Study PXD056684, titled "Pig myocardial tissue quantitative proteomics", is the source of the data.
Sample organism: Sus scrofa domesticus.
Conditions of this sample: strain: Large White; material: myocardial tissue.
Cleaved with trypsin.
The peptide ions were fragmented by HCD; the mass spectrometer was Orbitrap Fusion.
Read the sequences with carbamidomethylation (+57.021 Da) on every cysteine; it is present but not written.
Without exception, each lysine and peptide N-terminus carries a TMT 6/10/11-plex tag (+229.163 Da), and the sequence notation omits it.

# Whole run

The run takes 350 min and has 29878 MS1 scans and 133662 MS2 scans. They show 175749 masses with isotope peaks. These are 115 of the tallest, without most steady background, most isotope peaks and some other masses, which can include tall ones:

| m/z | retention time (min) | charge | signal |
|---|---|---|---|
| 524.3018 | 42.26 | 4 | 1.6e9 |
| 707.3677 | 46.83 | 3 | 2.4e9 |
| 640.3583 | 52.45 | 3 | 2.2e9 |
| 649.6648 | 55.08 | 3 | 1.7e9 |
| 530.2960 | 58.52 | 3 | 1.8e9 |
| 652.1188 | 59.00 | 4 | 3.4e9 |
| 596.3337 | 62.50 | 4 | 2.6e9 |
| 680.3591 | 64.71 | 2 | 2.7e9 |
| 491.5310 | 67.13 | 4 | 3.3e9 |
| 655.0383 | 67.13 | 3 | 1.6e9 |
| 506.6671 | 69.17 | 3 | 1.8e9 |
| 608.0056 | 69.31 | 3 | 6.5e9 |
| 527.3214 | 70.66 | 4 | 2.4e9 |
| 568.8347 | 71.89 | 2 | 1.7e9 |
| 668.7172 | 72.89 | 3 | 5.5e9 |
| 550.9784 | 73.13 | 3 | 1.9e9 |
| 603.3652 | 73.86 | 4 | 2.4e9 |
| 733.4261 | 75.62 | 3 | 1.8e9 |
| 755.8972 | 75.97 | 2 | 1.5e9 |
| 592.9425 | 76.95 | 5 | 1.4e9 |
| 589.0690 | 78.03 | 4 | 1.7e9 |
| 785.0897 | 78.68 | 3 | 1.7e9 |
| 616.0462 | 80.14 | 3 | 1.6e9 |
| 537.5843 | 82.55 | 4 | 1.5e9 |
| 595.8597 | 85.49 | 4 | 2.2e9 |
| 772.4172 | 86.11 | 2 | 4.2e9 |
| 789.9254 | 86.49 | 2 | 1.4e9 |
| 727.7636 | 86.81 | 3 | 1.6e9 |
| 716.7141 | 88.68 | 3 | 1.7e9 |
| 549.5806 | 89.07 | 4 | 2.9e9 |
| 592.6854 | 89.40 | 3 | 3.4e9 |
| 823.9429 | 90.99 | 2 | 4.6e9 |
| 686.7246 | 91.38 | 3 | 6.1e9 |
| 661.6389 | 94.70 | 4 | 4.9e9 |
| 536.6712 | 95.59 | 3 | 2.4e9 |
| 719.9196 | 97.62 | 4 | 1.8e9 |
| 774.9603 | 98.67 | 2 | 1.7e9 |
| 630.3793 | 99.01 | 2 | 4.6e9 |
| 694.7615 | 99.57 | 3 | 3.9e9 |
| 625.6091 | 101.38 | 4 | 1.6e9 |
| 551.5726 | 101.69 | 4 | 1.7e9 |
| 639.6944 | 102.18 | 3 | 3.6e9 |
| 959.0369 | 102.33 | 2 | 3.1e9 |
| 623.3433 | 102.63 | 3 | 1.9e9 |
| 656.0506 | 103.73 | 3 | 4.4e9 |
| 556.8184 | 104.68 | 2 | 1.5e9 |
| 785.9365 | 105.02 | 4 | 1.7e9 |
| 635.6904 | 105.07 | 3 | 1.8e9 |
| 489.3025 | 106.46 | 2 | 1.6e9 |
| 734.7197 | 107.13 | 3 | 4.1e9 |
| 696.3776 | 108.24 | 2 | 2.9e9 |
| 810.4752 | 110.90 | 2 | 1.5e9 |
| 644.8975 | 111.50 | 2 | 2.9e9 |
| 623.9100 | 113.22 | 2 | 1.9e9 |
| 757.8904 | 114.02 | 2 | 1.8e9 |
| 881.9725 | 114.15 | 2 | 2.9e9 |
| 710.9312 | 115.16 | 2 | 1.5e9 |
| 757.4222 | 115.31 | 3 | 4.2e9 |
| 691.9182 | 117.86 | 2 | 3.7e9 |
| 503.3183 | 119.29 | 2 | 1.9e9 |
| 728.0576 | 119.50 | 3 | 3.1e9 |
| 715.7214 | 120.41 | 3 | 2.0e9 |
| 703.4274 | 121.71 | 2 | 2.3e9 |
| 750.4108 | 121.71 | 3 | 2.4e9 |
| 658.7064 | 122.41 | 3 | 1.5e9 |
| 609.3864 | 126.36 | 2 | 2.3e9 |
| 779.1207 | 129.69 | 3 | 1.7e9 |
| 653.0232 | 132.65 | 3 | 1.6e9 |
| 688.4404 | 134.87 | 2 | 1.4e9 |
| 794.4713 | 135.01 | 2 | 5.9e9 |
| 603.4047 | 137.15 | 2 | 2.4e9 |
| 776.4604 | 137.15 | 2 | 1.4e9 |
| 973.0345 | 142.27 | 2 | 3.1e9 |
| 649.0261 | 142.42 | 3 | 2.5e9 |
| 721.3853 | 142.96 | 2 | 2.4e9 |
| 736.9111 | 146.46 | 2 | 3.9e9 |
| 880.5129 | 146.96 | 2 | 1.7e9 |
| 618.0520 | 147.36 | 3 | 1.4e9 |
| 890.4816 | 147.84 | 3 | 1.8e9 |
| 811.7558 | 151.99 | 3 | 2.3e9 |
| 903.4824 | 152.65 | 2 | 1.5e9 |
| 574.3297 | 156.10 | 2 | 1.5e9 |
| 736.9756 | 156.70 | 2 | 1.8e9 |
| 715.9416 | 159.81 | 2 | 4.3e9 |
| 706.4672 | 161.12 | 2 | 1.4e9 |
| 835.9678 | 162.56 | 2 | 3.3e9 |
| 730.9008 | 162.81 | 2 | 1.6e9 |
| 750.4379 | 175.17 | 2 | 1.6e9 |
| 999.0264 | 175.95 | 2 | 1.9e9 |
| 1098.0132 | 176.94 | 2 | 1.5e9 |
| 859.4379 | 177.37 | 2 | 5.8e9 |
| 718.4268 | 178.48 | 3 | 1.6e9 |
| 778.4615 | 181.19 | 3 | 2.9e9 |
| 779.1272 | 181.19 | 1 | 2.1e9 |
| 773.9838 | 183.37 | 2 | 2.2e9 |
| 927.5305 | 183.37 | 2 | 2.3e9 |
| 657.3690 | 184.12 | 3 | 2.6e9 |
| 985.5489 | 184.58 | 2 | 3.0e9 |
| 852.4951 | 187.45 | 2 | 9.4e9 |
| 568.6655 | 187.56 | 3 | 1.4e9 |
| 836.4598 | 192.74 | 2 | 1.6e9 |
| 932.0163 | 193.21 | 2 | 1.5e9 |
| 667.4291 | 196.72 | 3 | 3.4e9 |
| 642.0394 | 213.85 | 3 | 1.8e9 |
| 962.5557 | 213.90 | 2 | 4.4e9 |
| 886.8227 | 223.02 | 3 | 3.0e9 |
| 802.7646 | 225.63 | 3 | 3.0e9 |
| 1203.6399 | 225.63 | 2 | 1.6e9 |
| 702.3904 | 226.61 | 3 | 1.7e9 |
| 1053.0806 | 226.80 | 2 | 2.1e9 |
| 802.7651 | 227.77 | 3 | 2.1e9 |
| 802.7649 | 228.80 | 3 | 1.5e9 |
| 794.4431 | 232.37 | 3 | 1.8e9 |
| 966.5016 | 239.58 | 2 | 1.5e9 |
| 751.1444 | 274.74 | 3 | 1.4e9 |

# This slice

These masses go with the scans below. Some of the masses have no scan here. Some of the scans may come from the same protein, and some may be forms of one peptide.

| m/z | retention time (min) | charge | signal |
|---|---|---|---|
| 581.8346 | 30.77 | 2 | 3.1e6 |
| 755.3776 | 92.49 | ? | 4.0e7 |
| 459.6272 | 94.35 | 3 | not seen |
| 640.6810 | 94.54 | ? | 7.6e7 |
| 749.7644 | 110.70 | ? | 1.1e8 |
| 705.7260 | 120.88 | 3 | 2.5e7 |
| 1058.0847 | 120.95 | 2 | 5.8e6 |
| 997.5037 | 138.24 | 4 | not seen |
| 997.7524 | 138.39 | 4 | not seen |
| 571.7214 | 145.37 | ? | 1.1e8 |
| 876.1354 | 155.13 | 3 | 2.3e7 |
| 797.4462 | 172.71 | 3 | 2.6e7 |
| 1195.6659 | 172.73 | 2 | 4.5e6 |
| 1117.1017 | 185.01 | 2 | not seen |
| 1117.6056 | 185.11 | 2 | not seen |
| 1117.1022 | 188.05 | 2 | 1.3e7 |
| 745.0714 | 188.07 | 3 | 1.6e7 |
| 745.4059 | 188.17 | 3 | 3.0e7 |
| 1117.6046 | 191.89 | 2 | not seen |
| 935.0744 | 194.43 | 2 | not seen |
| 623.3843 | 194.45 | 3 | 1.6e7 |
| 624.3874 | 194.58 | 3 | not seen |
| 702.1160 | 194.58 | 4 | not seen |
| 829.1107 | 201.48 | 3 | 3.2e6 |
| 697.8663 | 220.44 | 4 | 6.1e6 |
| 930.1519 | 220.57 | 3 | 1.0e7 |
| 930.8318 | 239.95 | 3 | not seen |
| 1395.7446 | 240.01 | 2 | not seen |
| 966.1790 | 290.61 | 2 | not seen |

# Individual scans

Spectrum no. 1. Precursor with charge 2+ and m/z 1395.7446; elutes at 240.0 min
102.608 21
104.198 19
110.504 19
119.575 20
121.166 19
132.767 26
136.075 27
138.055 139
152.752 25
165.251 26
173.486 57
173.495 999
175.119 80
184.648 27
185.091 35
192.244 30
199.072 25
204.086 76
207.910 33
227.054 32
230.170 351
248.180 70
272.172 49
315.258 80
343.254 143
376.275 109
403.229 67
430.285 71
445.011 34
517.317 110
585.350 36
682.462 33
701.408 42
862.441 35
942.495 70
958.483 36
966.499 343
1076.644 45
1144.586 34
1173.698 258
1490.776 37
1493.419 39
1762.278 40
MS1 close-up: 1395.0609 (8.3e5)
Best hit: LSSPSWEDGSTLQPPPAEALLLPR
Estimated confidence: 90%
Alternative assignments: nothing close
Fragment matches:
* 175.119 = y1
* 230.170 = cleaved tag
* 272.172 = y2
* 315.258 = a1
* 343.254 = b1
* 430.285 = b2
* 517.317 = b3
* 682.462 = y6
* 701.408 = b5
* 1076.644 = y10
* 1173.698 = y11

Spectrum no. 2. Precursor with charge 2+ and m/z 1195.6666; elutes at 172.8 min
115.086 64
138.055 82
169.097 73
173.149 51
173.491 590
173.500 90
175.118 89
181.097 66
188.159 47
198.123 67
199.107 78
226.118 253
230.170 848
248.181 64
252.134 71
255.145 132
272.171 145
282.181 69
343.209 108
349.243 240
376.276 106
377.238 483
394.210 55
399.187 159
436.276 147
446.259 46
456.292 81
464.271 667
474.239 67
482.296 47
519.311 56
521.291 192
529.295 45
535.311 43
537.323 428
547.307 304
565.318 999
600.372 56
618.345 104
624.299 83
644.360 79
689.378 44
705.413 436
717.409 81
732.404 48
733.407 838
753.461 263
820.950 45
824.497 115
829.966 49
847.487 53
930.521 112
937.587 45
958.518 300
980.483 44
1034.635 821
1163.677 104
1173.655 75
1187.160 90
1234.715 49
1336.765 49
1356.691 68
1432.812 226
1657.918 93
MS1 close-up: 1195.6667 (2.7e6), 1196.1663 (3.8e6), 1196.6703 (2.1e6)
Best hit: FSTPAPQPTAEPLAPTVLAPR
Estimated confidence: 99%
Alternative assignments: nothing close
Fragment matches:
* 169.097 = internal-PA
* 175.118 = y1
* 181.097 = internal-TP-H2O
* 198.123 = internal-PQ-CO
* 199.107 = internal-TP
* 226.118 = internal-PQ
* 230.170 = cleaved tag
* 255.145 = y2-NH3
* 272.171 = y2
* 282.181 = internal-PLA
* 343.209 = y3
* 349.243 = a1
* 377.238 = b1
* 394.210 = internal-PAPQ
* 399.187 = internal-PTAE
* 436.276 = a2
* 446.259 = b2-H2O
* 456.292 = y4
* 464.271 = b2
* 482.296 = internal-PTVLA
* 537.323 = a3
* 547.307 = b3-H2O
* 565.318 = b3
* 624.299 = internal-PQPTAE
* 644.360 = b4-H2O
* 705.413 = a5
* 733.407 = b5
* 753.461 = y7
* 820.950 = y16-NH3++
* 824.497 = y8
* 930.521 = a7
* 937.587 = y9
* 958.518 = b7
* 1034.635 = y10
* 1163.677 = y11
* 1187.160 = parent-NH3++
* 1234.715 = y12
* 1356.691 = b11
* 1432.812 = y14
* 1657.918 = y16

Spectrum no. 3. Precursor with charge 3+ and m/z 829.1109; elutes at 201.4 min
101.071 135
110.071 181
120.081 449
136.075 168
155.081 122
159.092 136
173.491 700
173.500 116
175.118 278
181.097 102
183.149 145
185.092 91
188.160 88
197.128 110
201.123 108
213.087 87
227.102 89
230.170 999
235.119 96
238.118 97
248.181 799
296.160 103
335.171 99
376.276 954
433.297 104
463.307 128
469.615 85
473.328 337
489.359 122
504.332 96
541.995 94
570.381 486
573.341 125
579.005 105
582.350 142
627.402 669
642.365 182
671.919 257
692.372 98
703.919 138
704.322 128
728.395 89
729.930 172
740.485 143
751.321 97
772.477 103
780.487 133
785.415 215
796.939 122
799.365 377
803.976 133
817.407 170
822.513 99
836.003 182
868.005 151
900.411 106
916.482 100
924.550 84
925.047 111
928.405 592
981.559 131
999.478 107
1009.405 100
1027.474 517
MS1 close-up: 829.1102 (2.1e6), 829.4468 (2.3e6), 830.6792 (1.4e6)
Best hit: FCFDEVPPTPGPTALGPPK
Estimated confidence: 99%
Alternative assignments: nothing close
Fragment matches:
* 120.081 = immonium F
* 230.170 = cleaved tag
* 296.160 = internal-PPT
* 376.276 = y1
* 473.328 = y2
* 570.381 = y3
* 582.350 = y10++
* 627.402 = y4
* 729.930 = y13++
* 740.485 = y5
* 799.365 = b4
* 900.411 = a5
* 928.405 = b5
* 999.478 = a6
* 1027.474 = b6

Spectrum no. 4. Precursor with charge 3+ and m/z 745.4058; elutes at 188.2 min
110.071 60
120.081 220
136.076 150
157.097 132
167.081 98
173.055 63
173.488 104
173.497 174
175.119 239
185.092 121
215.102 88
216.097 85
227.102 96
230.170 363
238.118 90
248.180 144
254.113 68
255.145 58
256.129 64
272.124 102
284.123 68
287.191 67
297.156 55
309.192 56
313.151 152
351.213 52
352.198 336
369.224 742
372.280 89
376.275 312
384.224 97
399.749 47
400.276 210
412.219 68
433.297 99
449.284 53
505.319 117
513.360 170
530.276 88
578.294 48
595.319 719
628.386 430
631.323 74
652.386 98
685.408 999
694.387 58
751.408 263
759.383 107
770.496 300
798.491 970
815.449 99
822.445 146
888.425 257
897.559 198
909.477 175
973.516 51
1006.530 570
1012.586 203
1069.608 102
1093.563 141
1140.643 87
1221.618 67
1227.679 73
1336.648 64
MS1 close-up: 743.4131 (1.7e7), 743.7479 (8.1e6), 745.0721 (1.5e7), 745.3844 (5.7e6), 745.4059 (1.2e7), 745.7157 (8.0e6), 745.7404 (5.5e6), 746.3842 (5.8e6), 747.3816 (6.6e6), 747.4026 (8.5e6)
Best hit: GLLDGLVN[Deamidated]GASPSAGVPEPPR at M+1
Estimated confidence: 90%
Alternative assignments: nothing close
Fragment matches:
* 157.097 = internal-GV
* 167.081 = internal-SP-H2O
* 173.055 = internal-DG
* 175.119 = y1
* 185.092 = internal-SP
* 215.102 = internal-VN[Deamidated]
* 216.097 = internal-GAS
* 227.102 = internal-PE
* 230.170 = cleaved tag
* 238.118 = internal-ASP-H2O
* 255.145 = y2-NH3
* 256.129 = internal-ASP
* 272.124 = internal-VN[Deamidated]G
* 287.191 = b1
* 313.151 = internal-GASP
* 351.213 = y3-H2O
* 352.198 = y3-NH3
* 369.224 = y3
* 372.280 = a2
* 400.276 = b2
* 412.219 = internal-PSAGV
* 513.360 = b3
* 578.294 = y5-NH3
* 595.319 = y5
* 628.386 = b4
* 685.408 = b5
* 694.387 = y6
* 751.408 = y7
* 770.496 = a6
* 798.491 = b6
* 822.445 = y8
* 897.559 = b7
* 909.477 = y9
* 1006.530 = y10
* 1012.586 = b8
* 1069.608 = b9
* 1093.563 = y11
* 1140.643 = b10
* 1221.618 = y13
* 1227.679 = b11
* 1336.648 = y14

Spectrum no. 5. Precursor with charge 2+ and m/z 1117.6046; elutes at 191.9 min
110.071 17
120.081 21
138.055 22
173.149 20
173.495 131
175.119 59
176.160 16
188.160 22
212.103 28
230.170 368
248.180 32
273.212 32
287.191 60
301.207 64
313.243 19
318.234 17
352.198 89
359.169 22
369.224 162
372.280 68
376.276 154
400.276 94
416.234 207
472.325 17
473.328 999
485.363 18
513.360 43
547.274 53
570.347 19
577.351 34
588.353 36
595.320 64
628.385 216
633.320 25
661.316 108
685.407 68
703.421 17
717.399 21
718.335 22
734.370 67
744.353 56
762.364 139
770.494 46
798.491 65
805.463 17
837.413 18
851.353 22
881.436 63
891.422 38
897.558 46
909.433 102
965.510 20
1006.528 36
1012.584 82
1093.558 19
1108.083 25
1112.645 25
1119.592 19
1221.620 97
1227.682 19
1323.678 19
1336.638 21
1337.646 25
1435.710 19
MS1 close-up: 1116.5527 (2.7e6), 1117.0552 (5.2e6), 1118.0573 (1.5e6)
Best hit: GLLDGLVN[Deamidated]GASPSAGVPEPPR at M+1
Estimated confidence: 90%
Alternative assignments: nothing close
Fragment matches:
* 175.119 = y1
* 230.170 = cleaved tag
* 287.191 = b1
* 352.198 = y3-NH3
* 369.224 = y3
* 372.280 = a2
* 400.276 = b2
* 485.363 = a3
* 513.360 = b3
* 595.320 = y5
* 628.385 = b4
* 685.407 = b5
* 770.494 = a6
* 798.491 = b6
* 897.558 = b7
* 1006.528 = y10
* 1012.584 = b8
* 1093.558 = y11
* 1221.620 = y13
* 1227.682 = b11
* 1336.638 = y14
* 1337.646 = y14 13C
* 1435.710 = y15

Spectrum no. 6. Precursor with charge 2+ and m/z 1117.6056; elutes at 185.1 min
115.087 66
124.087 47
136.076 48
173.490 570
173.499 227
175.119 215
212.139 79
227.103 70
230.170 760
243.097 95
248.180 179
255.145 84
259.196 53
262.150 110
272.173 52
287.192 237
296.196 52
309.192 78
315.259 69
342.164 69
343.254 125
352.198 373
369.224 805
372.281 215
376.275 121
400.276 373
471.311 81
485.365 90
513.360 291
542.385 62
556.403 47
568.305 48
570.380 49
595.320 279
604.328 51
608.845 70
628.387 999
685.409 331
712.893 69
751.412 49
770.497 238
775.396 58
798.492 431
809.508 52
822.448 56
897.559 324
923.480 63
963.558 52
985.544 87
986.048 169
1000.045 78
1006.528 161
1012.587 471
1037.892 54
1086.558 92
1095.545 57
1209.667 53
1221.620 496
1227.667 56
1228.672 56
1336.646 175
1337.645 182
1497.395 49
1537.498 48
Best hit: GLLDGLVN[Deamidated]GASPSAGVPEPPR at M+1
Estimated confidence: 90%
Alternative assignments: nothing close
Fragment matches:
* 175.119 = y1
* 227.103 = internal-PE
* 230.170 = cleaved tag
* 255.145 = y2-NH3
* 259.196 = a1
* 272.173 = y2
* 287.192 = b1
* 352.198 = y3-NH3
* 369.224 = y3
* 372.281 = a2
* 400.276 = b2
* 485.365 = a3
* 513.360 = b3
* 595.320 = y5
* 628.387 = b4
* 685.409 = b5
* 751.412 = y7
* 770.497 = a6
* 798.492 = b6
* 822.448 = y8
* 897.559 = b7
* 1006.528 = y10
* 1012.587 = b8
* 1209.667 = b11-H2O
* 1221.620 = y13
* 1227.667 = b11
* 1228.672 = b11 13C
* 1336.646 = y14
* 1337.645 = y14 13C

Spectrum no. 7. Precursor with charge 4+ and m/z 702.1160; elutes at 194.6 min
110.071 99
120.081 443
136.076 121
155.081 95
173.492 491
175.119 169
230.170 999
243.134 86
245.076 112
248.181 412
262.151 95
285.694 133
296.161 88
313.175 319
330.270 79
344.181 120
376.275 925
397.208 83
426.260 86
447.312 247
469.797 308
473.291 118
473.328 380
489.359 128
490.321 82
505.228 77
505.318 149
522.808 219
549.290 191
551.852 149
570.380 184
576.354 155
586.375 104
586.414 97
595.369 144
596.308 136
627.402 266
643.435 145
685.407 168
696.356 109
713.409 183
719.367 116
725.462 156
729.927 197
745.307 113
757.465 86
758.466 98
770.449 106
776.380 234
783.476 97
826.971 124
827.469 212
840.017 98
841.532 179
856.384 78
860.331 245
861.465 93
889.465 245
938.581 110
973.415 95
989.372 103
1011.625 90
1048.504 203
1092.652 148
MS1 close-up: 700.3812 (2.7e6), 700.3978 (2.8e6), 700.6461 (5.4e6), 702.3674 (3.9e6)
Best hit: TAM[Oxidation]FCFDEVPPTPGPTALGPPK at M+1
Estimated confidence: 90%
Alternative assignments: nothing close
Fragment matches:
* 120.081 = immonium F
* 230.170 = cleaved tag
* 285.694 = y3++
* 296.161 = internal-PPT
* 376.275 = y1
* 473.328 = y2
* 505.318 = y8++
* 549.290 = b3
* 570.380 = y3
* 627.402 = y4
* 696.356 = b4
* 729.927 = y13++
* 856.384 = b5

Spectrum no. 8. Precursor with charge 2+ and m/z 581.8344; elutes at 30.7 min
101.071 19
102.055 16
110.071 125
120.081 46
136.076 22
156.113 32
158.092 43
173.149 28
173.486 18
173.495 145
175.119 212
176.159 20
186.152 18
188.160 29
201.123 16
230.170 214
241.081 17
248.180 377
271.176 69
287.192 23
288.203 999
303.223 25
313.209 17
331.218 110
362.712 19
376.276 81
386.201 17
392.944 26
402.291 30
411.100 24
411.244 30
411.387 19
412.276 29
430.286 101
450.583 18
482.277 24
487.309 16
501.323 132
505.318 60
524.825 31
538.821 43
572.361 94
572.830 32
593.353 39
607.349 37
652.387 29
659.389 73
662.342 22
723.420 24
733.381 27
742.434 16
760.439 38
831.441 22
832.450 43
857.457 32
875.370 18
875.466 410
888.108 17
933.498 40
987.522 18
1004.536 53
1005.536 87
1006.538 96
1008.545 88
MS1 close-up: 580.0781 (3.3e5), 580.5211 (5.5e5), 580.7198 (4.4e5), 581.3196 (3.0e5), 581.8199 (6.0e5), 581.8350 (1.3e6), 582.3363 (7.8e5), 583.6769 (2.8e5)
Best hit: TVAASTDIR
Estimated confidence: 99%
Alternative assignments: nothing close
Fragment matches:
* 158.092 = y1-NH3
* 175.119 = y1
* 230.170 = cleaved tag
* 271.176 = y2-NH3
* 288.203 = y2
* 303.223 = a1
* 331.218 = b1
* 386.201 = y3-NH3
* 402.291 = a2
* 412.276 = b2-H2O
* 430.286 = b2
* 501.323 = b3
* 572.361 = b4
* 572.830 = parent-H2O++
* 659.389 = b5
* 662.342 = y6
* 733.381 = y7
* 742.434 = b6-H2O
* 760.439 = b6
* 832.450 = y8
* 857.457 = b7-H2O
* 875.466 = b7

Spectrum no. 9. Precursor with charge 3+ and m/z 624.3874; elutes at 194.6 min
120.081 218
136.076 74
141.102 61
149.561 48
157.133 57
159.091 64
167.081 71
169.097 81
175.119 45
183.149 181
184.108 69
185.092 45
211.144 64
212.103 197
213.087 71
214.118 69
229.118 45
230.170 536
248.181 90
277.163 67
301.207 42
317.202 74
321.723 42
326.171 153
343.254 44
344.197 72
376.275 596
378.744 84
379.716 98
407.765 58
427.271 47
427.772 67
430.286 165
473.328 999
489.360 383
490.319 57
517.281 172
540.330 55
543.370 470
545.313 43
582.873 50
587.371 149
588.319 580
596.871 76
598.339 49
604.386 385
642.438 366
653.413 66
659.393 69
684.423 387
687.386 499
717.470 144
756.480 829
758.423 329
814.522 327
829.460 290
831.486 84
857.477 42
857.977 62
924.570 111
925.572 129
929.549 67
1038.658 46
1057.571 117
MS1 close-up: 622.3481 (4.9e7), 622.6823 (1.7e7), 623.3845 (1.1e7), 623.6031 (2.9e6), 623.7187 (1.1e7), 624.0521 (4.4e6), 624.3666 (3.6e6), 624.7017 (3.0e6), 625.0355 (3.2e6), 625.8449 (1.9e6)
Best hit: SLLVNPALFPNPK at M+3
Estimated confidence: 99%
Alternative assignments: nothing close
Fragment matches:
* 120.081 = immonium F
* 230.170 = cleaved tag
* 317.202 = b1
* 376.275 = y1
* 430.286 = b2
* 473.328 = y2
* 543.370 = b3
* 587.371 = y3
* 642.438 = b4
* 684.423 = y4
* 756.480 = b5
* 831.486 = y5
* 924.570 = b7
* 925.572 = b7 13C

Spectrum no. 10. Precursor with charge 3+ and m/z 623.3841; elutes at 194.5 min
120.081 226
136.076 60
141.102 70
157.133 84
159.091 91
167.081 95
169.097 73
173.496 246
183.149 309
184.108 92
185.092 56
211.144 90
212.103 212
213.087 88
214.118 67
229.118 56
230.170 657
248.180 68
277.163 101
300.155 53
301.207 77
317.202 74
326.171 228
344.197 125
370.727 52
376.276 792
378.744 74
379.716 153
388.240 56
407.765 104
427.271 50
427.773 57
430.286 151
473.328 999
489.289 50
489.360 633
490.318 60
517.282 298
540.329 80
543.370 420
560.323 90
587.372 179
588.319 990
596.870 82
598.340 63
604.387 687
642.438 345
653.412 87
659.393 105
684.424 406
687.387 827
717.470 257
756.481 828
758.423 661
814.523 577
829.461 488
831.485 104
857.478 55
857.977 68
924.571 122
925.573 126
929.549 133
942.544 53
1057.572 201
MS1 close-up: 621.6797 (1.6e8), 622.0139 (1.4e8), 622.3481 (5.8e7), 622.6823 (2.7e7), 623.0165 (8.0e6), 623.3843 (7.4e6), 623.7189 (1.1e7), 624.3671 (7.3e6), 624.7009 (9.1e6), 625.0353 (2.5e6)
Best hit: SLLVNPALFPNPK
Estimated confidence: 99%
Alternative assignments: nothing close
Fragment matches:
* 120.081 = immonium F
* 230.170 = cleaved tag
* 317.202 = b1
* 376.276 = y1
* 430.286 = b2
* 473.328 = y2
* 543.370 = b3
* 587.372 = y3
* 642.438 = b4
* 684.424 = y4
* 756.481 = b5
* 831.485 = y5
* 924.571 = b7
* 925.573 = b7 13C
Probably co-isolated: ASEAVAALDPLDLK (3+, m/z 624.37): b2 388.240, y2 489.360, b3 517.282, b4 588.319, y3 604.387, b5 687.387, y4 717.470, b6 758.423, y5 814.523, b7 829.461, y6 929.549, b8 942.544, b9 1057.572

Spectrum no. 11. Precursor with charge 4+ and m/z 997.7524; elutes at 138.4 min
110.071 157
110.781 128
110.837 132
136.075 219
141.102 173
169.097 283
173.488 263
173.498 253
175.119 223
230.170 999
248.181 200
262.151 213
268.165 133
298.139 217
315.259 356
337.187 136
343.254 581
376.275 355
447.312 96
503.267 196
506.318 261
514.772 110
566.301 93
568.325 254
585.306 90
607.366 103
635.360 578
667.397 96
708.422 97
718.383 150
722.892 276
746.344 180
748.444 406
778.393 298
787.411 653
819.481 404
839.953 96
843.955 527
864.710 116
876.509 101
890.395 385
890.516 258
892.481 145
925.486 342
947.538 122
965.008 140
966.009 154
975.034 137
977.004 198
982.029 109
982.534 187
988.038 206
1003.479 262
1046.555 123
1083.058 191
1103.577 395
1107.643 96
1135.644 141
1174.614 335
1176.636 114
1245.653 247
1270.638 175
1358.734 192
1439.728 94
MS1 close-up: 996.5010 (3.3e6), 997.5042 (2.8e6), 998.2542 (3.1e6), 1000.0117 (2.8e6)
Best hit: GPTRPTAPGAPPDEIYLSDSPAEPAPAVLGSPSQGDSR at M+1
Estimated confidence: 90%
Alternative assignments: nothing close
Fragment matches:
* 136.075 = immonium Y
* 175.119 = y1
* 230.170 = cleaved tag
* 262.151 = y2
* 268.165 = internal-PAV
* 298.139 = internal-PAE
* 337.187 = internal-PAPA
* 568.325 = b10++
* 722.892 = b13++
* 746.344 = y7
* 787.411 = b14++
* 843.955 = b15++
* 890.395 = y9
* 925.486 = b16++
* 982.029 = b17++
* 982.534 = b17++ 13C
* 1003.479 = y10
* 1083.058 = b19++
* 1107.643 = a10
* 1135.644 = b10
* 1270.638 = y13

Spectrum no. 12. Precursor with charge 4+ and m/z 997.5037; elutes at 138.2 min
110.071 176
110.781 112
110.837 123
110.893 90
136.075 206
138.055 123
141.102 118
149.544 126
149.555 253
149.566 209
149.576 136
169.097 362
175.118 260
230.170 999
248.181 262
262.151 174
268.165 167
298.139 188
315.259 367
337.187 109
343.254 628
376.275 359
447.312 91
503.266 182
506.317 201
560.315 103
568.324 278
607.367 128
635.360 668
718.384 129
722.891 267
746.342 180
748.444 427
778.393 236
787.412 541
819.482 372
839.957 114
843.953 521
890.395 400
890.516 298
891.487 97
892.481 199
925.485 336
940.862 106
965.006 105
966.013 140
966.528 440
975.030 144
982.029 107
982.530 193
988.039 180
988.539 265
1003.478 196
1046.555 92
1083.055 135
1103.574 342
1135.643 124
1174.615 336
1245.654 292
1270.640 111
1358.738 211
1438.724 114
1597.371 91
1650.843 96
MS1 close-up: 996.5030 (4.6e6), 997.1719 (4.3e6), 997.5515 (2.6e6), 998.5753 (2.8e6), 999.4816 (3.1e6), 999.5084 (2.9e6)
Best hit: GPTRPTAPGAPPDEIYLSDSPAEPAPAVLGSPSQGDSR
Estimated confidence: 90%
Alternative assignments: nothing close
Fragment matches:
* 136.075 = immonium Y
* 175.118 = y1
* 230.170 = cleaved tag
* 262.151 = y2
* 268.165 = internal-PAV
* 298.139 = internal-PAE
* 337.187 = internal-PAPA
* 568.324 = b10++
* 722.891 = b13++
* 746.342 = y7
* 787.412 = b14++
* 843.953 = b15++
* 890.395 = y9
* 925.485 = b16++
* 982.029 = b17++
* 982.530 = b17++ 13C
* 1003.478 = y10
* 1083.055 = b19++
* 1135.643 = b10
* 1270.640 = y13
* 1438.724 = y15

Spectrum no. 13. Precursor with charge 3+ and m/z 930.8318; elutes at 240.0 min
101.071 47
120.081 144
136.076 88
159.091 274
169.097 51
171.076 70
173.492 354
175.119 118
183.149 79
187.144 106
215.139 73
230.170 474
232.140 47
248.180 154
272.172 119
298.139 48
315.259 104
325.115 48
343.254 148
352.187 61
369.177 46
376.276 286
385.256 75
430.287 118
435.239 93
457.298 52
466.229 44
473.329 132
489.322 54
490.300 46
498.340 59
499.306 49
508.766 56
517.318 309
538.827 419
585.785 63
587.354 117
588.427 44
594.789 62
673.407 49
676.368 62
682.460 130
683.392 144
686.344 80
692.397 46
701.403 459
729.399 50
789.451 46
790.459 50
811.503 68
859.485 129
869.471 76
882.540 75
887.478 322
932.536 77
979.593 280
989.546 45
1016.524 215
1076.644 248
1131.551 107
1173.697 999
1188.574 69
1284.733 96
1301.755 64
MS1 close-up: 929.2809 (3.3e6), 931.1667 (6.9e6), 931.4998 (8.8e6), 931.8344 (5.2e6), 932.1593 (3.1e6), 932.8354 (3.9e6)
Same neutral mass as scan 1, in a different charge state and at about the same time. The peaks in common include scan 1's b2, b3, b5, y1, y2, y6, y10 and y11.
Best hit: LSSPSWEDGSTLQPPPAEALLLPR
Estimated confidence: 99%
Alternative assignments: nothing close
Fragment matches:
* 101.071 = immonium Q
* 159.091 = immonium W
* 169.097 = internal-PA
* 175.119 = y1
* 187.144 = internal-TL-CO
* 215.139 = internal-TL
* 230.170 = cleaved tag
* 272.172 = y2
* 298.139 = internal-PAE
* 315.259 = a1
* 343.254 = b1
* 369.177 = internal-PAEA
* 385.256 = y3
* 430.287 = b2
* 466.229 = internal-PPAEA
* 489.322 = a3
* 490.300 = y9++
* 498.340 = y4
* 499.306 = b3-H2O
* 517.318 = b3
* 538.827 = y10++
* 587.354 = y11++
* 673.407 = a5
* 682.460 = y6
* 683.392 = b5-H2O
* 701.403 = b5
* 811.503 = y7
* 859.485 = a6
* 869.471 = b6-H2O
* 882.540 = y8
* 887.478 = b6
* 979.593 = y9
* 1016.524 = b7
* 1076.644 = y10
* 1131.551 = b8
* 1173.697 = y11
* 1188.574 = b9
* 1284.733 = y12-NH3
* 1301.755 = y12

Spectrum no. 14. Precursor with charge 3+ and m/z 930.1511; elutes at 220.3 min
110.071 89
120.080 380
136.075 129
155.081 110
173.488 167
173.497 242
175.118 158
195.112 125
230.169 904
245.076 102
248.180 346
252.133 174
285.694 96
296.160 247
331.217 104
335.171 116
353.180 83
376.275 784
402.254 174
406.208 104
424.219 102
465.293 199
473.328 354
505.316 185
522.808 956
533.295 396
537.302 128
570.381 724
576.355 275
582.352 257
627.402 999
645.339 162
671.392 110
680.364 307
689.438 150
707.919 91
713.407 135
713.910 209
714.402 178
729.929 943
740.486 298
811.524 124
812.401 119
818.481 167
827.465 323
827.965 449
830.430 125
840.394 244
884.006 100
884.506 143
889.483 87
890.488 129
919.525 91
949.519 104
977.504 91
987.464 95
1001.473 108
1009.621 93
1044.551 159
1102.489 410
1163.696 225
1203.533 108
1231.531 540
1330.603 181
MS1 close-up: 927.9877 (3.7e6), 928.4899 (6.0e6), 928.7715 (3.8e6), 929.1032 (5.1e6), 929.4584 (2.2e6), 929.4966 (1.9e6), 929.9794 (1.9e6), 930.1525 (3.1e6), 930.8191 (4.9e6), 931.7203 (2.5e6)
Against scan 3, this peptide measures about 303.12 Da heavier. Shared peaks include scan 3's y1, y2, y3, y4, y5, y10++ and y13++. Moved by the same mass: that scan's b4 to 1102.489 (b7 here), b5 to 1231.531 (b8 here), b6 to 1330.603 (b9 here).
Best hit: TAMFCFDEVPPTPGPTALGPPK
Estimated confidence: 99%
Alternative assignments: nothing close
Fragment matches:
* 120.080 = immonium F
* 155.081 = internal-PG
* 195.112 = internal-PP
* 230.169 = cleaved tag
* 245.076 = internal-DE
* 252.133 = internal-PGP
* 285.694 = y3++
* 296.160 = internal-PPT
* 331.217 = b1
* 353.180 = internal-PTPG
* 376.275 = y1
* 402.254 = b2
* 424.219 = internal-PGPTA
* 473.328 = y2
* 505.316 = y8++
* 533.295 = b3
* 537.302 = internal-PGPTAL
* 570.381 = y3
* 582.352 = y10++
* 627.402 = y4
* 680.364 = b4
* 729.929 = y13++
* 740.486 = y5
* 811.524 = y6
* 812.401 = a5
* 840.394 = b5
* 987.464 = b6
* 1009.621 = y8
* 1102.489 = b7
* 1163.696 = y10
* 1203.533 = a8
* 1231.531 = b8
* 1330.603 = b9

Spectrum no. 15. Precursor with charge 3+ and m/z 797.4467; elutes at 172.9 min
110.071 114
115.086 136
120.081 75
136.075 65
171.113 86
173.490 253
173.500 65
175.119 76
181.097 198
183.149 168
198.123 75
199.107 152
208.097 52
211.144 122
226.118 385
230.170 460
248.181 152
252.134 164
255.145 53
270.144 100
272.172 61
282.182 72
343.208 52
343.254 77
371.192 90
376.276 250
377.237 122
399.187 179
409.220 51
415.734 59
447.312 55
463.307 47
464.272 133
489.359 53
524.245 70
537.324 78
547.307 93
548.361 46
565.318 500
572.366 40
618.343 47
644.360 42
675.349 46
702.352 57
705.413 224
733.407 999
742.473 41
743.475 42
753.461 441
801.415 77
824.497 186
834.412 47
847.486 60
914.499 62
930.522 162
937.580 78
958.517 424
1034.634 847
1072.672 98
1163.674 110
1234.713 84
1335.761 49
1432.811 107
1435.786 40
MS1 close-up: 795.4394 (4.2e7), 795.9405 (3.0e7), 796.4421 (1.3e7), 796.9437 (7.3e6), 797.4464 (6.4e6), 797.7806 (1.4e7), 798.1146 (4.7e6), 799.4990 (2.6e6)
Same neutral mass as scan 2, at another charge and at about the same time. The peaks in common include scan 2's y3, y7, y8, y9, y10, y11, y12 and y14.
Best hit: FSTPAPQPTAEPLAPTVLAPR
Estimated confidence: 99%
Alternative assignments: nothing close
Fragment matches:
* 120.081 = immonium F
* 171.113 = internal-TP-CO
* 175.119 = y1
* 181.097 = internal-TP-H2O
* 183.149 = internal-PL-CO
* 198.123 = internal-PQ-CO
* 199.107 = internal-TP
* 211.144 = internal-PL
* 226.118 = internal-PQ
* 230.170 = cleaved tag
* 252.134 = internal-TPA-H2O
* 255.145 = y2-NH3
* 270.144 = internal-TPA
* 272.172 = y2
* 282.182 = internal-PLA
* 343.208 = y3
* 377.237 = b1
* 399.187 = internal-PTAE
* 464.272 = b2
* 537.324 = a3
* 547.307 = b3-H2O
* 565.318 = b3
* 644.360 = b4-H2O
* 705.413 = a5
* 733.407 = b5
* 753.461 = y7
* 824.497 = y8
* 930.522 = a7
* 937.580 = y9
* 958.517 = b7
* 1034.634 = y10
* 1163.674 = y11
* 1234.713 = y12
* 1335.761 = y13
* 1432.811 = y14

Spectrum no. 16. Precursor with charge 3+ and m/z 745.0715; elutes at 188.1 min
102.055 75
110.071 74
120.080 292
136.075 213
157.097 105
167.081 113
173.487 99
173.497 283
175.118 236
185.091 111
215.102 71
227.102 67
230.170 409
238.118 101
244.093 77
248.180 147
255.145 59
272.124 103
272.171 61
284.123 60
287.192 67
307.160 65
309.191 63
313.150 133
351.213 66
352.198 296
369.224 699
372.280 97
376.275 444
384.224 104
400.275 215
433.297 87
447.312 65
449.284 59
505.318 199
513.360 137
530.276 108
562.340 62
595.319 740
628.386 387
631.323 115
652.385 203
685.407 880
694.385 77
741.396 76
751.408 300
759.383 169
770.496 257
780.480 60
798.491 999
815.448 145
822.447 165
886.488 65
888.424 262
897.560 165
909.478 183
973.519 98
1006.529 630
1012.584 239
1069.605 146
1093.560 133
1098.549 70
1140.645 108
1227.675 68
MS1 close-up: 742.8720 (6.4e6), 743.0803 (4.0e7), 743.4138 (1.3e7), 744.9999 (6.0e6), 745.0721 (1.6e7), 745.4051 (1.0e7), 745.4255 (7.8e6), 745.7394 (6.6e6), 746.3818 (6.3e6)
Best hit: GLLDGLVN[Deamidated]GASPSAGVPEPPR
Estimated confidence: 99%
Alternative assignments: nothing close
Fragment matches:
* 102.055 = immonium E
* 157.097 = internal-GV
* 167.081 = internal-SP-H2O
* 175.118 = y1
* 185.091 = internal-SP
* 215.102 = internal-VN[Deamidated]
* 227.102 = internal-PE
* 230.170 = cleaved tag
* 244.093 = internal-N[Deamidated]GA
* 255.145 = y2-NH3
* 272.124 = internal-VN[Deamidated]G
* 272.171 = y2
* 287.192 = b1
* 313.150 = internal-GASP
* 351.213 = y3-H2O
* 352.198 = y3-NH3
* 369.224 = y3
* 372.280 = a2
* 400.275 = b2
* 513.360 = b3
* 595.319 = y5
* 628.386 = b4
* 685.407 = b5
* 694.385 = y6
* 751.408 = y7
* 770.496 = a6
* 780.480 = b6-H2O
* 798.491 = b6
* 822.447 = y8
* 897.560 = b7
* 909.478 = y9
* 1006.529 = y10
* 1012.584 = b8
* 1069.605 = b9
* 1093.560 = y11
* 1140.645 = b10
* 1227.675 = b11

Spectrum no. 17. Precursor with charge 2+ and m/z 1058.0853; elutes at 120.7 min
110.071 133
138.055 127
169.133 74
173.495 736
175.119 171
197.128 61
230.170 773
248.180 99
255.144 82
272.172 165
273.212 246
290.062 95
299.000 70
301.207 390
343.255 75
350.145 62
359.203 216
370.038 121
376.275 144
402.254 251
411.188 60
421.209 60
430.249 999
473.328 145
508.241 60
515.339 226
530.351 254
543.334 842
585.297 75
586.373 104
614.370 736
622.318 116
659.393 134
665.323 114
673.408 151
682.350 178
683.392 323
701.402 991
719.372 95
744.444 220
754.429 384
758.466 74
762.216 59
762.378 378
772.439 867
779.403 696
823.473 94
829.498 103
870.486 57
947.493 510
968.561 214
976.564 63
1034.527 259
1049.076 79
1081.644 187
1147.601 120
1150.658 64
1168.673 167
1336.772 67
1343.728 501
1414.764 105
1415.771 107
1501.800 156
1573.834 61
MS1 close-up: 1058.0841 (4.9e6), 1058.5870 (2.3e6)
Best hit: AELASAPVLSPAPPPESPR
Estimated confidence: 99%
Alternative assignments: nothing close
Fragment matches:
* 169.133 = internal-PV-CO
* 175.119 = y1
* 197.128 = internal-PV
* 230.170 = cleaved tag
* 255.144 = y2-NH3
* 272.172 = y2
* 273.212 = a1
* 301.207 = b1
* 359.203 = y3
* 402.254 = a2
* 411.188 = internal-PPES
* 421.209 = internal-PPPE
* 430.249 = b2
* 508.241 = internal-PPPES
* 515.339 = a3
* 543.334 = b3
* 585.297 = y5
* 586.373 = a4
* 614.370 = b4
* 665.323 = y6-NH3
* 673.408 = a5
* 682.350 = y6
* 683.392 = b5-H2O
* 701.402 = b5
* 744.444 = a6
* 754.429 = b6-H2O
* 762.378 = y7-NH3
* 772.439 = b6
* 779.403 = y7
* 947.493 = y9
* 968.561 = b8
* 1034.527 = y10
* 1049.076 = parent-H2O++
* 1081.644 = b9
* 1147.601 = y11
* 1150.658 = b10-H2O
* 1168.673 = b10
* 1336.772 = b12
* 1343.728 = y13
* 1414.764 = y14
* 1415.771 = y14 13C
* 1501.800 = y15

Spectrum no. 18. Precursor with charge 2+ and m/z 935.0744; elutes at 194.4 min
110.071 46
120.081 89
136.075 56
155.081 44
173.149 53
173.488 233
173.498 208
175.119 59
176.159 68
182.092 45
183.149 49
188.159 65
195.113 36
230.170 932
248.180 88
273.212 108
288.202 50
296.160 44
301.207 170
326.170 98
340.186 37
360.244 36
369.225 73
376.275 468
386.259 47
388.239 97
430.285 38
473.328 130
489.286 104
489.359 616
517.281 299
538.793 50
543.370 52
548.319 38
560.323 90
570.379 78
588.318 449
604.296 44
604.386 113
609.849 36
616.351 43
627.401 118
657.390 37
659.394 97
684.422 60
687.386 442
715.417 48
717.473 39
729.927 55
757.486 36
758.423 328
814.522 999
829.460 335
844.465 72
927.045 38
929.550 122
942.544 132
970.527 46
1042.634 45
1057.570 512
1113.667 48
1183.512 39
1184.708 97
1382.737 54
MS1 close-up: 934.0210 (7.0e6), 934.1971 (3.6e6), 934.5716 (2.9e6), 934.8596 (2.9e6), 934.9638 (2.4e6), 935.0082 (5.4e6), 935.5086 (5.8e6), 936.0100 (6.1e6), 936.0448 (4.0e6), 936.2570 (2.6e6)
Best hit: SLLVNPALFPNPK at M+1
Estimated confidence: 30%
Alternative assignments: nothing close
Fragment matches:
* 120.081 = immonium F
* 230.170 = cleaved tag
* 376.275 = y1
* 430.285 = b2
* 473.328 = y2
* 543.370 = b3
* 548.319 = y8-NH3++
* 684.422 = y4

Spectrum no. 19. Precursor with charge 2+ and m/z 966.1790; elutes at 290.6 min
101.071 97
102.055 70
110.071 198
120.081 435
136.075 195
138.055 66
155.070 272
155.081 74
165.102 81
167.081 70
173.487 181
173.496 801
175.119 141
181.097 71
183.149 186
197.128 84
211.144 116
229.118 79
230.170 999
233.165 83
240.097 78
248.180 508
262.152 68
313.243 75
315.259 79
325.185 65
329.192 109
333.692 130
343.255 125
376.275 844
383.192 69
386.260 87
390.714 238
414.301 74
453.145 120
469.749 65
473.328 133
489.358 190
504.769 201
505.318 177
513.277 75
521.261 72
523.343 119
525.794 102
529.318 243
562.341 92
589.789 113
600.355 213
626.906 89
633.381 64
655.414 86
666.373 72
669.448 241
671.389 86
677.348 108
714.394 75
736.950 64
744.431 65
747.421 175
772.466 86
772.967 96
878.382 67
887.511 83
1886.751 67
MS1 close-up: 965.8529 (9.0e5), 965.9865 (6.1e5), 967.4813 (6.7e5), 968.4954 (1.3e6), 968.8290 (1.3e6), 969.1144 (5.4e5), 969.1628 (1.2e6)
Best hit: not identified

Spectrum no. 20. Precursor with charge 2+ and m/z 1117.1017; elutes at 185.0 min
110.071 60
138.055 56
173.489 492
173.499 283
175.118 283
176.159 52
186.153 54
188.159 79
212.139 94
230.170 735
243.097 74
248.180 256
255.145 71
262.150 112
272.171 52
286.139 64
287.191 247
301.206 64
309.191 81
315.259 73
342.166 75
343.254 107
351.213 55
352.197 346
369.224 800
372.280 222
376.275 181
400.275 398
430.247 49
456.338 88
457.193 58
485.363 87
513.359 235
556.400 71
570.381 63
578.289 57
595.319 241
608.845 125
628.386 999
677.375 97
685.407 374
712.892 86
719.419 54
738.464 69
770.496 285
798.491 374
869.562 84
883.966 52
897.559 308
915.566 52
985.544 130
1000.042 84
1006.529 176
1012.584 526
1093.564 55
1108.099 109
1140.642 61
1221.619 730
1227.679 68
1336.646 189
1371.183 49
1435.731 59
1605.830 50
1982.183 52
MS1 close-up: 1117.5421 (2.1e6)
The same neutral mass as scan 16, at another charge, but 3 min earlier. The peaks in common include that scan's b10, b11, y1, y2, y3, y5, y10 and y11.
Best hit: GLLDGLVN[Deamidated]GASPSAGVPEPPR
Estimated confidence: 99%
Alternative assignments: nothing close
Fragment matches:
* 175.118 = y1
* 230.170 = cleaved tag
* 255.145 = y2-NH3
* 272.171 = y2
* 286.139 = internal-LDG
* 287.191 = b1
* 351.213 = y3-H2O
* 352.197 = y3-NH3
* 369.224 = y3
* 372.280 = a2
* 400.275 = b2
* 485.363 = a3
* 513.359 = b3
* 578.289 = y5-NH3
* 595.319 = y5
* 628.386 = b4
* 685.407 = b5
* 770.496 = a6
* 798.491 = b6
* 869.562 = a7
* 897.559 = b7
* 1006.529 = y10
* 1012.584 = b8
* 1093.564 = y11
* 1108.099 = parent-H2O++
* 1140.642 = b10
* 1221.619 = y13
* 1227.679 = b11
* 1336.646 = y14
* 1605.830 = y17

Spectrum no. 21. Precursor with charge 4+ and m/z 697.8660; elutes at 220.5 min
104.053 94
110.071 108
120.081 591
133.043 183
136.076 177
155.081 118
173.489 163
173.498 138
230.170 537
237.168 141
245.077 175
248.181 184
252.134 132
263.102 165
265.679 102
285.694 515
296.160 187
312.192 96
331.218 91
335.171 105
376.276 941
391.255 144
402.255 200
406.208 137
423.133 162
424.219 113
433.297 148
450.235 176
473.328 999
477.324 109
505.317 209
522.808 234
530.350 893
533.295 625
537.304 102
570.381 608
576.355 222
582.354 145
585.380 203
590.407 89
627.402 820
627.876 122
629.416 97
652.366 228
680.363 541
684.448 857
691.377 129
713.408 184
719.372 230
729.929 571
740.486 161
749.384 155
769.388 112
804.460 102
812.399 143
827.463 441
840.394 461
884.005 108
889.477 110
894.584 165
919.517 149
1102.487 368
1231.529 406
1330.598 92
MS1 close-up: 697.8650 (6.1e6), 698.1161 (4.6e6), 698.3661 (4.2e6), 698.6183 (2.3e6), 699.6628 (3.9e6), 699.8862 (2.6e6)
The same neutral mass as scan 14, at another charge and at about the same time. The peaks in common include that scan's y2, y3, y3++, y4, y5, y8++, y10++ and y13++.
Best hit: TAMFCFDEVPPTPGPTALGPPK
Estimated confidence: 99%
Alternative assignments: nothing close
Fragment matches:
* 104.053 = immonium M
* 120.081 = immonium F
* 133.043 = immonium C(cam)
* 155.081 = internal-PG
* 230.170 = cleaved tag
* 237.168 = y2++
* 245.077 = internal-DE
* 252.134 = internal-PGP
* 263.102 = internal-FD
* 285.694 = y3++
* 296.160 = internal-PPT
* 331.218 = b1
* 376.276 = y1
* 402.255 = b2
* 423.133 = internal-CFD
* 424.219 = internal-PGPTA
* 450.235 = internal-PPTPG
* 473.328 = y2
* 505.317 = y8++
* 533.295 = b3
* 537.304 = internal-PGPTAL
* 570.381 = y3
* 582.354 = y10++
* 627.402 = y4
* 652.366 = a4
* 680.363 = b4
* 729.929 = y13++
* 740.486 = y5
* 812.399 = a5
* 840.394 = b5
* 1102.487 = b7
* 1231.529 = b8
* 1330.598 = b9

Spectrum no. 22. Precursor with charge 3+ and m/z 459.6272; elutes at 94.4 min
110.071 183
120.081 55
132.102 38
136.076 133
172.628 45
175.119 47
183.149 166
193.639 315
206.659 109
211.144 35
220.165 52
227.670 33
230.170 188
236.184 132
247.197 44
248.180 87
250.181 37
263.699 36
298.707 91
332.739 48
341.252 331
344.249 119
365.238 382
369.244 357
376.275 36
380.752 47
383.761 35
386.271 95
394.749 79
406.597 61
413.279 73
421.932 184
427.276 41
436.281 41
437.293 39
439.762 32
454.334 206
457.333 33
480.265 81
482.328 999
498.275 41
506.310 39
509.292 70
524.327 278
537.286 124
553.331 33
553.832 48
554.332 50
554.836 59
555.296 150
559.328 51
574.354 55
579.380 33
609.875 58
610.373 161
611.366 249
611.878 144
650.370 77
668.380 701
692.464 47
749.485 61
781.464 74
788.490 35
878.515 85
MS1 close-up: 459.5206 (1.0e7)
Best hit: RIPIYEK
Estimated confidence: 95%
Alternative assignments: nothing close
Fragment matches:
* 136.076 = immonium Y
* 193.639 = b1++
* 230.170 = cleaved tag
* 250.181 = b2++
* 298.707 = b3++
* 376.275 = y1
* 386.271 = b1
* 439.762 = y5++
* 482.328 = b2-NH3
* 579.380 = b3-NH3
* 650.370 = y3-H2O
* 668.380 = y3
* 692.464 = b4-NH3
* 781.464 = y4
* 878.515 = y5

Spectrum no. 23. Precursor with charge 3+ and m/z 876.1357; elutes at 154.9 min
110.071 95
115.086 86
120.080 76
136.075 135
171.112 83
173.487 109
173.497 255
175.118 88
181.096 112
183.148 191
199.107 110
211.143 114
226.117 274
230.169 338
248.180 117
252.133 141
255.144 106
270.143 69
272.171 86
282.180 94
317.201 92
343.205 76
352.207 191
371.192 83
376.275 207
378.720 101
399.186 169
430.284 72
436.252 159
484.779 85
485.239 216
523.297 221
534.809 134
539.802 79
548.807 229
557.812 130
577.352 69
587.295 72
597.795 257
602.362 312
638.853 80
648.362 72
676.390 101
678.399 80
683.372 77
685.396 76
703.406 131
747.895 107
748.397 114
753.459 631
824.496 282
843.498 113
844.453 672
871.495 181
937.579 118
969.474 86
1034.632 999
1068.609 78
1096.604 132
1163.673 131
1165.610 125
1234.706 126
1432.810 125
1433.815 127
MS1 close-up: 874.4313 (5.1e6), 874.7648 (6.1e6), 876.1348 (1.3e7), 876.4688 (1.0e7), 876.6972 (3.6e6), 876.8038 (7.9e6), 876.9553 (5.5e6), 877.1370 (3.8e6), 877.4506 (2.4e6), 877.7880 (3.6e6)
Against scan 2, this peptide measures about 236.07 Da heavier. The peaks in common include that scan's y3, y7, y8, y9, y10, y11, y12 and y14. Shifted by that mass: scan 2's b5 to 969.474 (b6 here).
Best hit: RFS[Phospho]TPAPQPTAEPLAPTVLAPR
Estimated confidence: 80%
Alternative assignments: RFST[Phospho]PAPQPTAEPLAPTVLAPR (20%)
Fragment matches (best match):
* 120.080 = immonium F
* 171.112 = internal-TP-CO
* 175.118 = y1
* 181.096 = internal-TP-H2O
* 183.148 = internal-PL-CO
* 199.107 = internal-TP
* 211.143 = internal-PL
* 226.117 = internal-PQ
* 230.169 = cleaved tag
* 252.133 = internal-TPA-H2O
* 255.144 = y2-NH3
* 270.143 = internal-TPA
* 272.171 = y2
* 282.180 = internal-PLA
* 343.205 = y3
* 352.207 = b4-H3PO4++
* 399.186 = internal-PTAE
* 436.252 = b6-H3PO4++
* 484.779 = b7-H3PO4++
* 485.239 = b6++
* 548.807 = b8-H3PO4++
* 597.795 = b8++
* 602.362 = b3-H3PO4
* 683.372 = b11-H3PO4++
* 703.406 = b4-H3PO4
* 747.895 = b12-H3PO4++
* 748.397 = b12-H3PO4++ 13C
* 753.459 = y7
* 824.496 = y8
* 871.495 = b6-H3PO4
* 937.579 = y9
* 969.474 = b6
* 1034.632 = y10
* 1096.604 = b8-H3PO4
* 1163.673 = y11
* 1234.706 = y12
* 1432.810 = y14
* 1433.815 = y14 13C

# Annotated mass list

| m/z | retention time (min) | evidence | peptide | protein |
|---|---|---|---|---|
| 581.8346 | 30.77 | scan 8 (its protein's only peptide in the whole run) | TVAASTDIR | LAMP1 (rests on one peptide) |
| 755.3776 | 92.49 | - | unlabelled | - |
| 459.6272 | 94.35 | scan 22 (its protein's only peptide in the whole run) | RIPIYEK | CARTPT (rests on one peptide) |
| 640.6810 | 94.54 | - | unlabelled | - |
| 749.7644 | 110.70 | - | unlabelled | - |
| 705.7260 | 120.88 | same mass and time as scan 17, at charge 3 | AELASAPVLSPAPPPESPR | Synaptopodin 2-like protein (A0A480SCG7) |
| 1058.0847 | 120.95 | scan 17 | AELASAPVLSPAPPPESPR | Synaptopodin 2-like protein (A0A480SCG7) |
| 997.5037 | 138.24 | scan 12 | GPTRPTAPGAPPDEIYLSDSPAEPAPAVLGSPSQGDSR | Synaptopodin 2-like protein (A0A480SCG7) |
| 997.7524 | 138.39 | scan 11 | GPTRPTAPGAPPDEIYLSDSPAEPAPAVLGSPSQGDSR at M+1 | Synaptopodin 2-like protein (A0A480SCG7) |
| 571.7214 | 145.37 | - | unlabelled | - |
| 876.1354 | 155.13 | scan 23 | RFS[Phospho]TPAPQPTAEPLAPTVLAPR (site uncertain) | Synaptopodin 2-like protein (A0A480SCG7) |
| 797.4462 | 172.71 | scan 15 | FSTPAPQPTAEPLAPTVLAPR | Synaptopodin 2-like protein (A0A480SCG7) |
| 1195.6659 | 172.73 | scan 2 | FSTPAPQPTAEPLAPTVLAPR | Synaptopodin 2-like protein (A0A480SCG7) |
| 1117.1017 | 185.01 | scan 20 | GLLDGLVN[Deamidated]GASPSAGVPEPPR | Synaptopodin 2-like protein (A0A480SCG7) |
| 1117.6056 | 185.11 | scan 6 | GLLDGLVN[Deamidated]GASPSAGVPEPPR at M+1 | Synaptopodin 2-like protein (A0A480SCG7) |
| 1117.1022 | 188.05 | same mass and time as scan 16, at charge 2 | GLLDGLVN[Deamidated]GASPSAGVPEPPR | Synaptopodin 2-like protein (A0A480SCG7) |
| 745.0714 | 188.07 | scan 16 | GLLDGLVN[Deamidated]GASPSAGVPEPPR | Synaptopodin 2-like protein (A0A480SCG7) |
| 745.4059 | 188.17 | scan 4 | GLLDGLVN[Deamidated]GASPSAGVPEPPR at M+1 | Synaptopodin 2-like protein (A0A480SCG7) |
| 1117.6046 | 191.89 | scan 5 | GLLDGLVN[Deamidated]GASPSAGVPEPPR at M+1 | Synaptopodin 2-like protein (A0A480SCG7) |
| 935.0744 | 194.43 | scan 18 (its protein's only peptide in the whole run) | SLLVNPALFPNPK at M+1 (only a guess) | TMEM70, if the peptide is right (rests on one peptide) |
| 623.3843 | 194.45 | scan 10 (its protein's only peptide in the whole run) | SLLVNPALFPNPK | TMEM70 (rests on one peptide) |
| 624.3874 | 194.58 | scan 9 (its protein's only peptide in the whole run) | SLLVNPALFPNPK at M+3 | TMEM70 (rests on one peptide) |
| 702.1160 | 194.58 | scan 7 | TAM[Oxidation]FCFDEVPPTPGPTALGPPK at M+1 | Synaptopodin 2-like protein (A0A480SCG7) |
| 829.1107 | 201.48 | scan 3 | FCFDEVPPTPGPTALGPPK | Synaptopodin 2-like protein (A0A480SCG7) |
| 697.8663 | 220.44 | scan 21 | TAMFCFDEVPPTPGPTALGPPK | Synaptopodin 2-like protein (A0A480SCG7) |
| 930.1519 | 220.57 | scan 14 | TAMFCFDEVPPTPGPTALGPPK | Synaptopodin 2-like protein (A0A480SCG7) |
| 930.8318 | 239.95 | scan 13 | LSSPSWEDGSTLQPPPAEALLLPR | Synaptopodin 2-like protein (A0A480SCG7) |
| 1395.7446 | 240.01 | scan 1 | LSSPSWEDGSTLQPPPAEALLLPR | Synaptopodin 2-like protein (A0A480SCG7) |
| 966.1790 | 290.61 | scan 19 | unlabelled | - |

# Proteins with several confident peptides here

- Scans 1, 2, 3, 4, 5, 6, 7, 11, 12, 13, 14, 15, 16, 17, 20, 21 and 23: 8 peptides of Synaptopodin 2-like protein (A0A480SCG7). These scans cover residues 161-222, 734-754, 860-881, 890-911 and 923-941 of its 978 residues.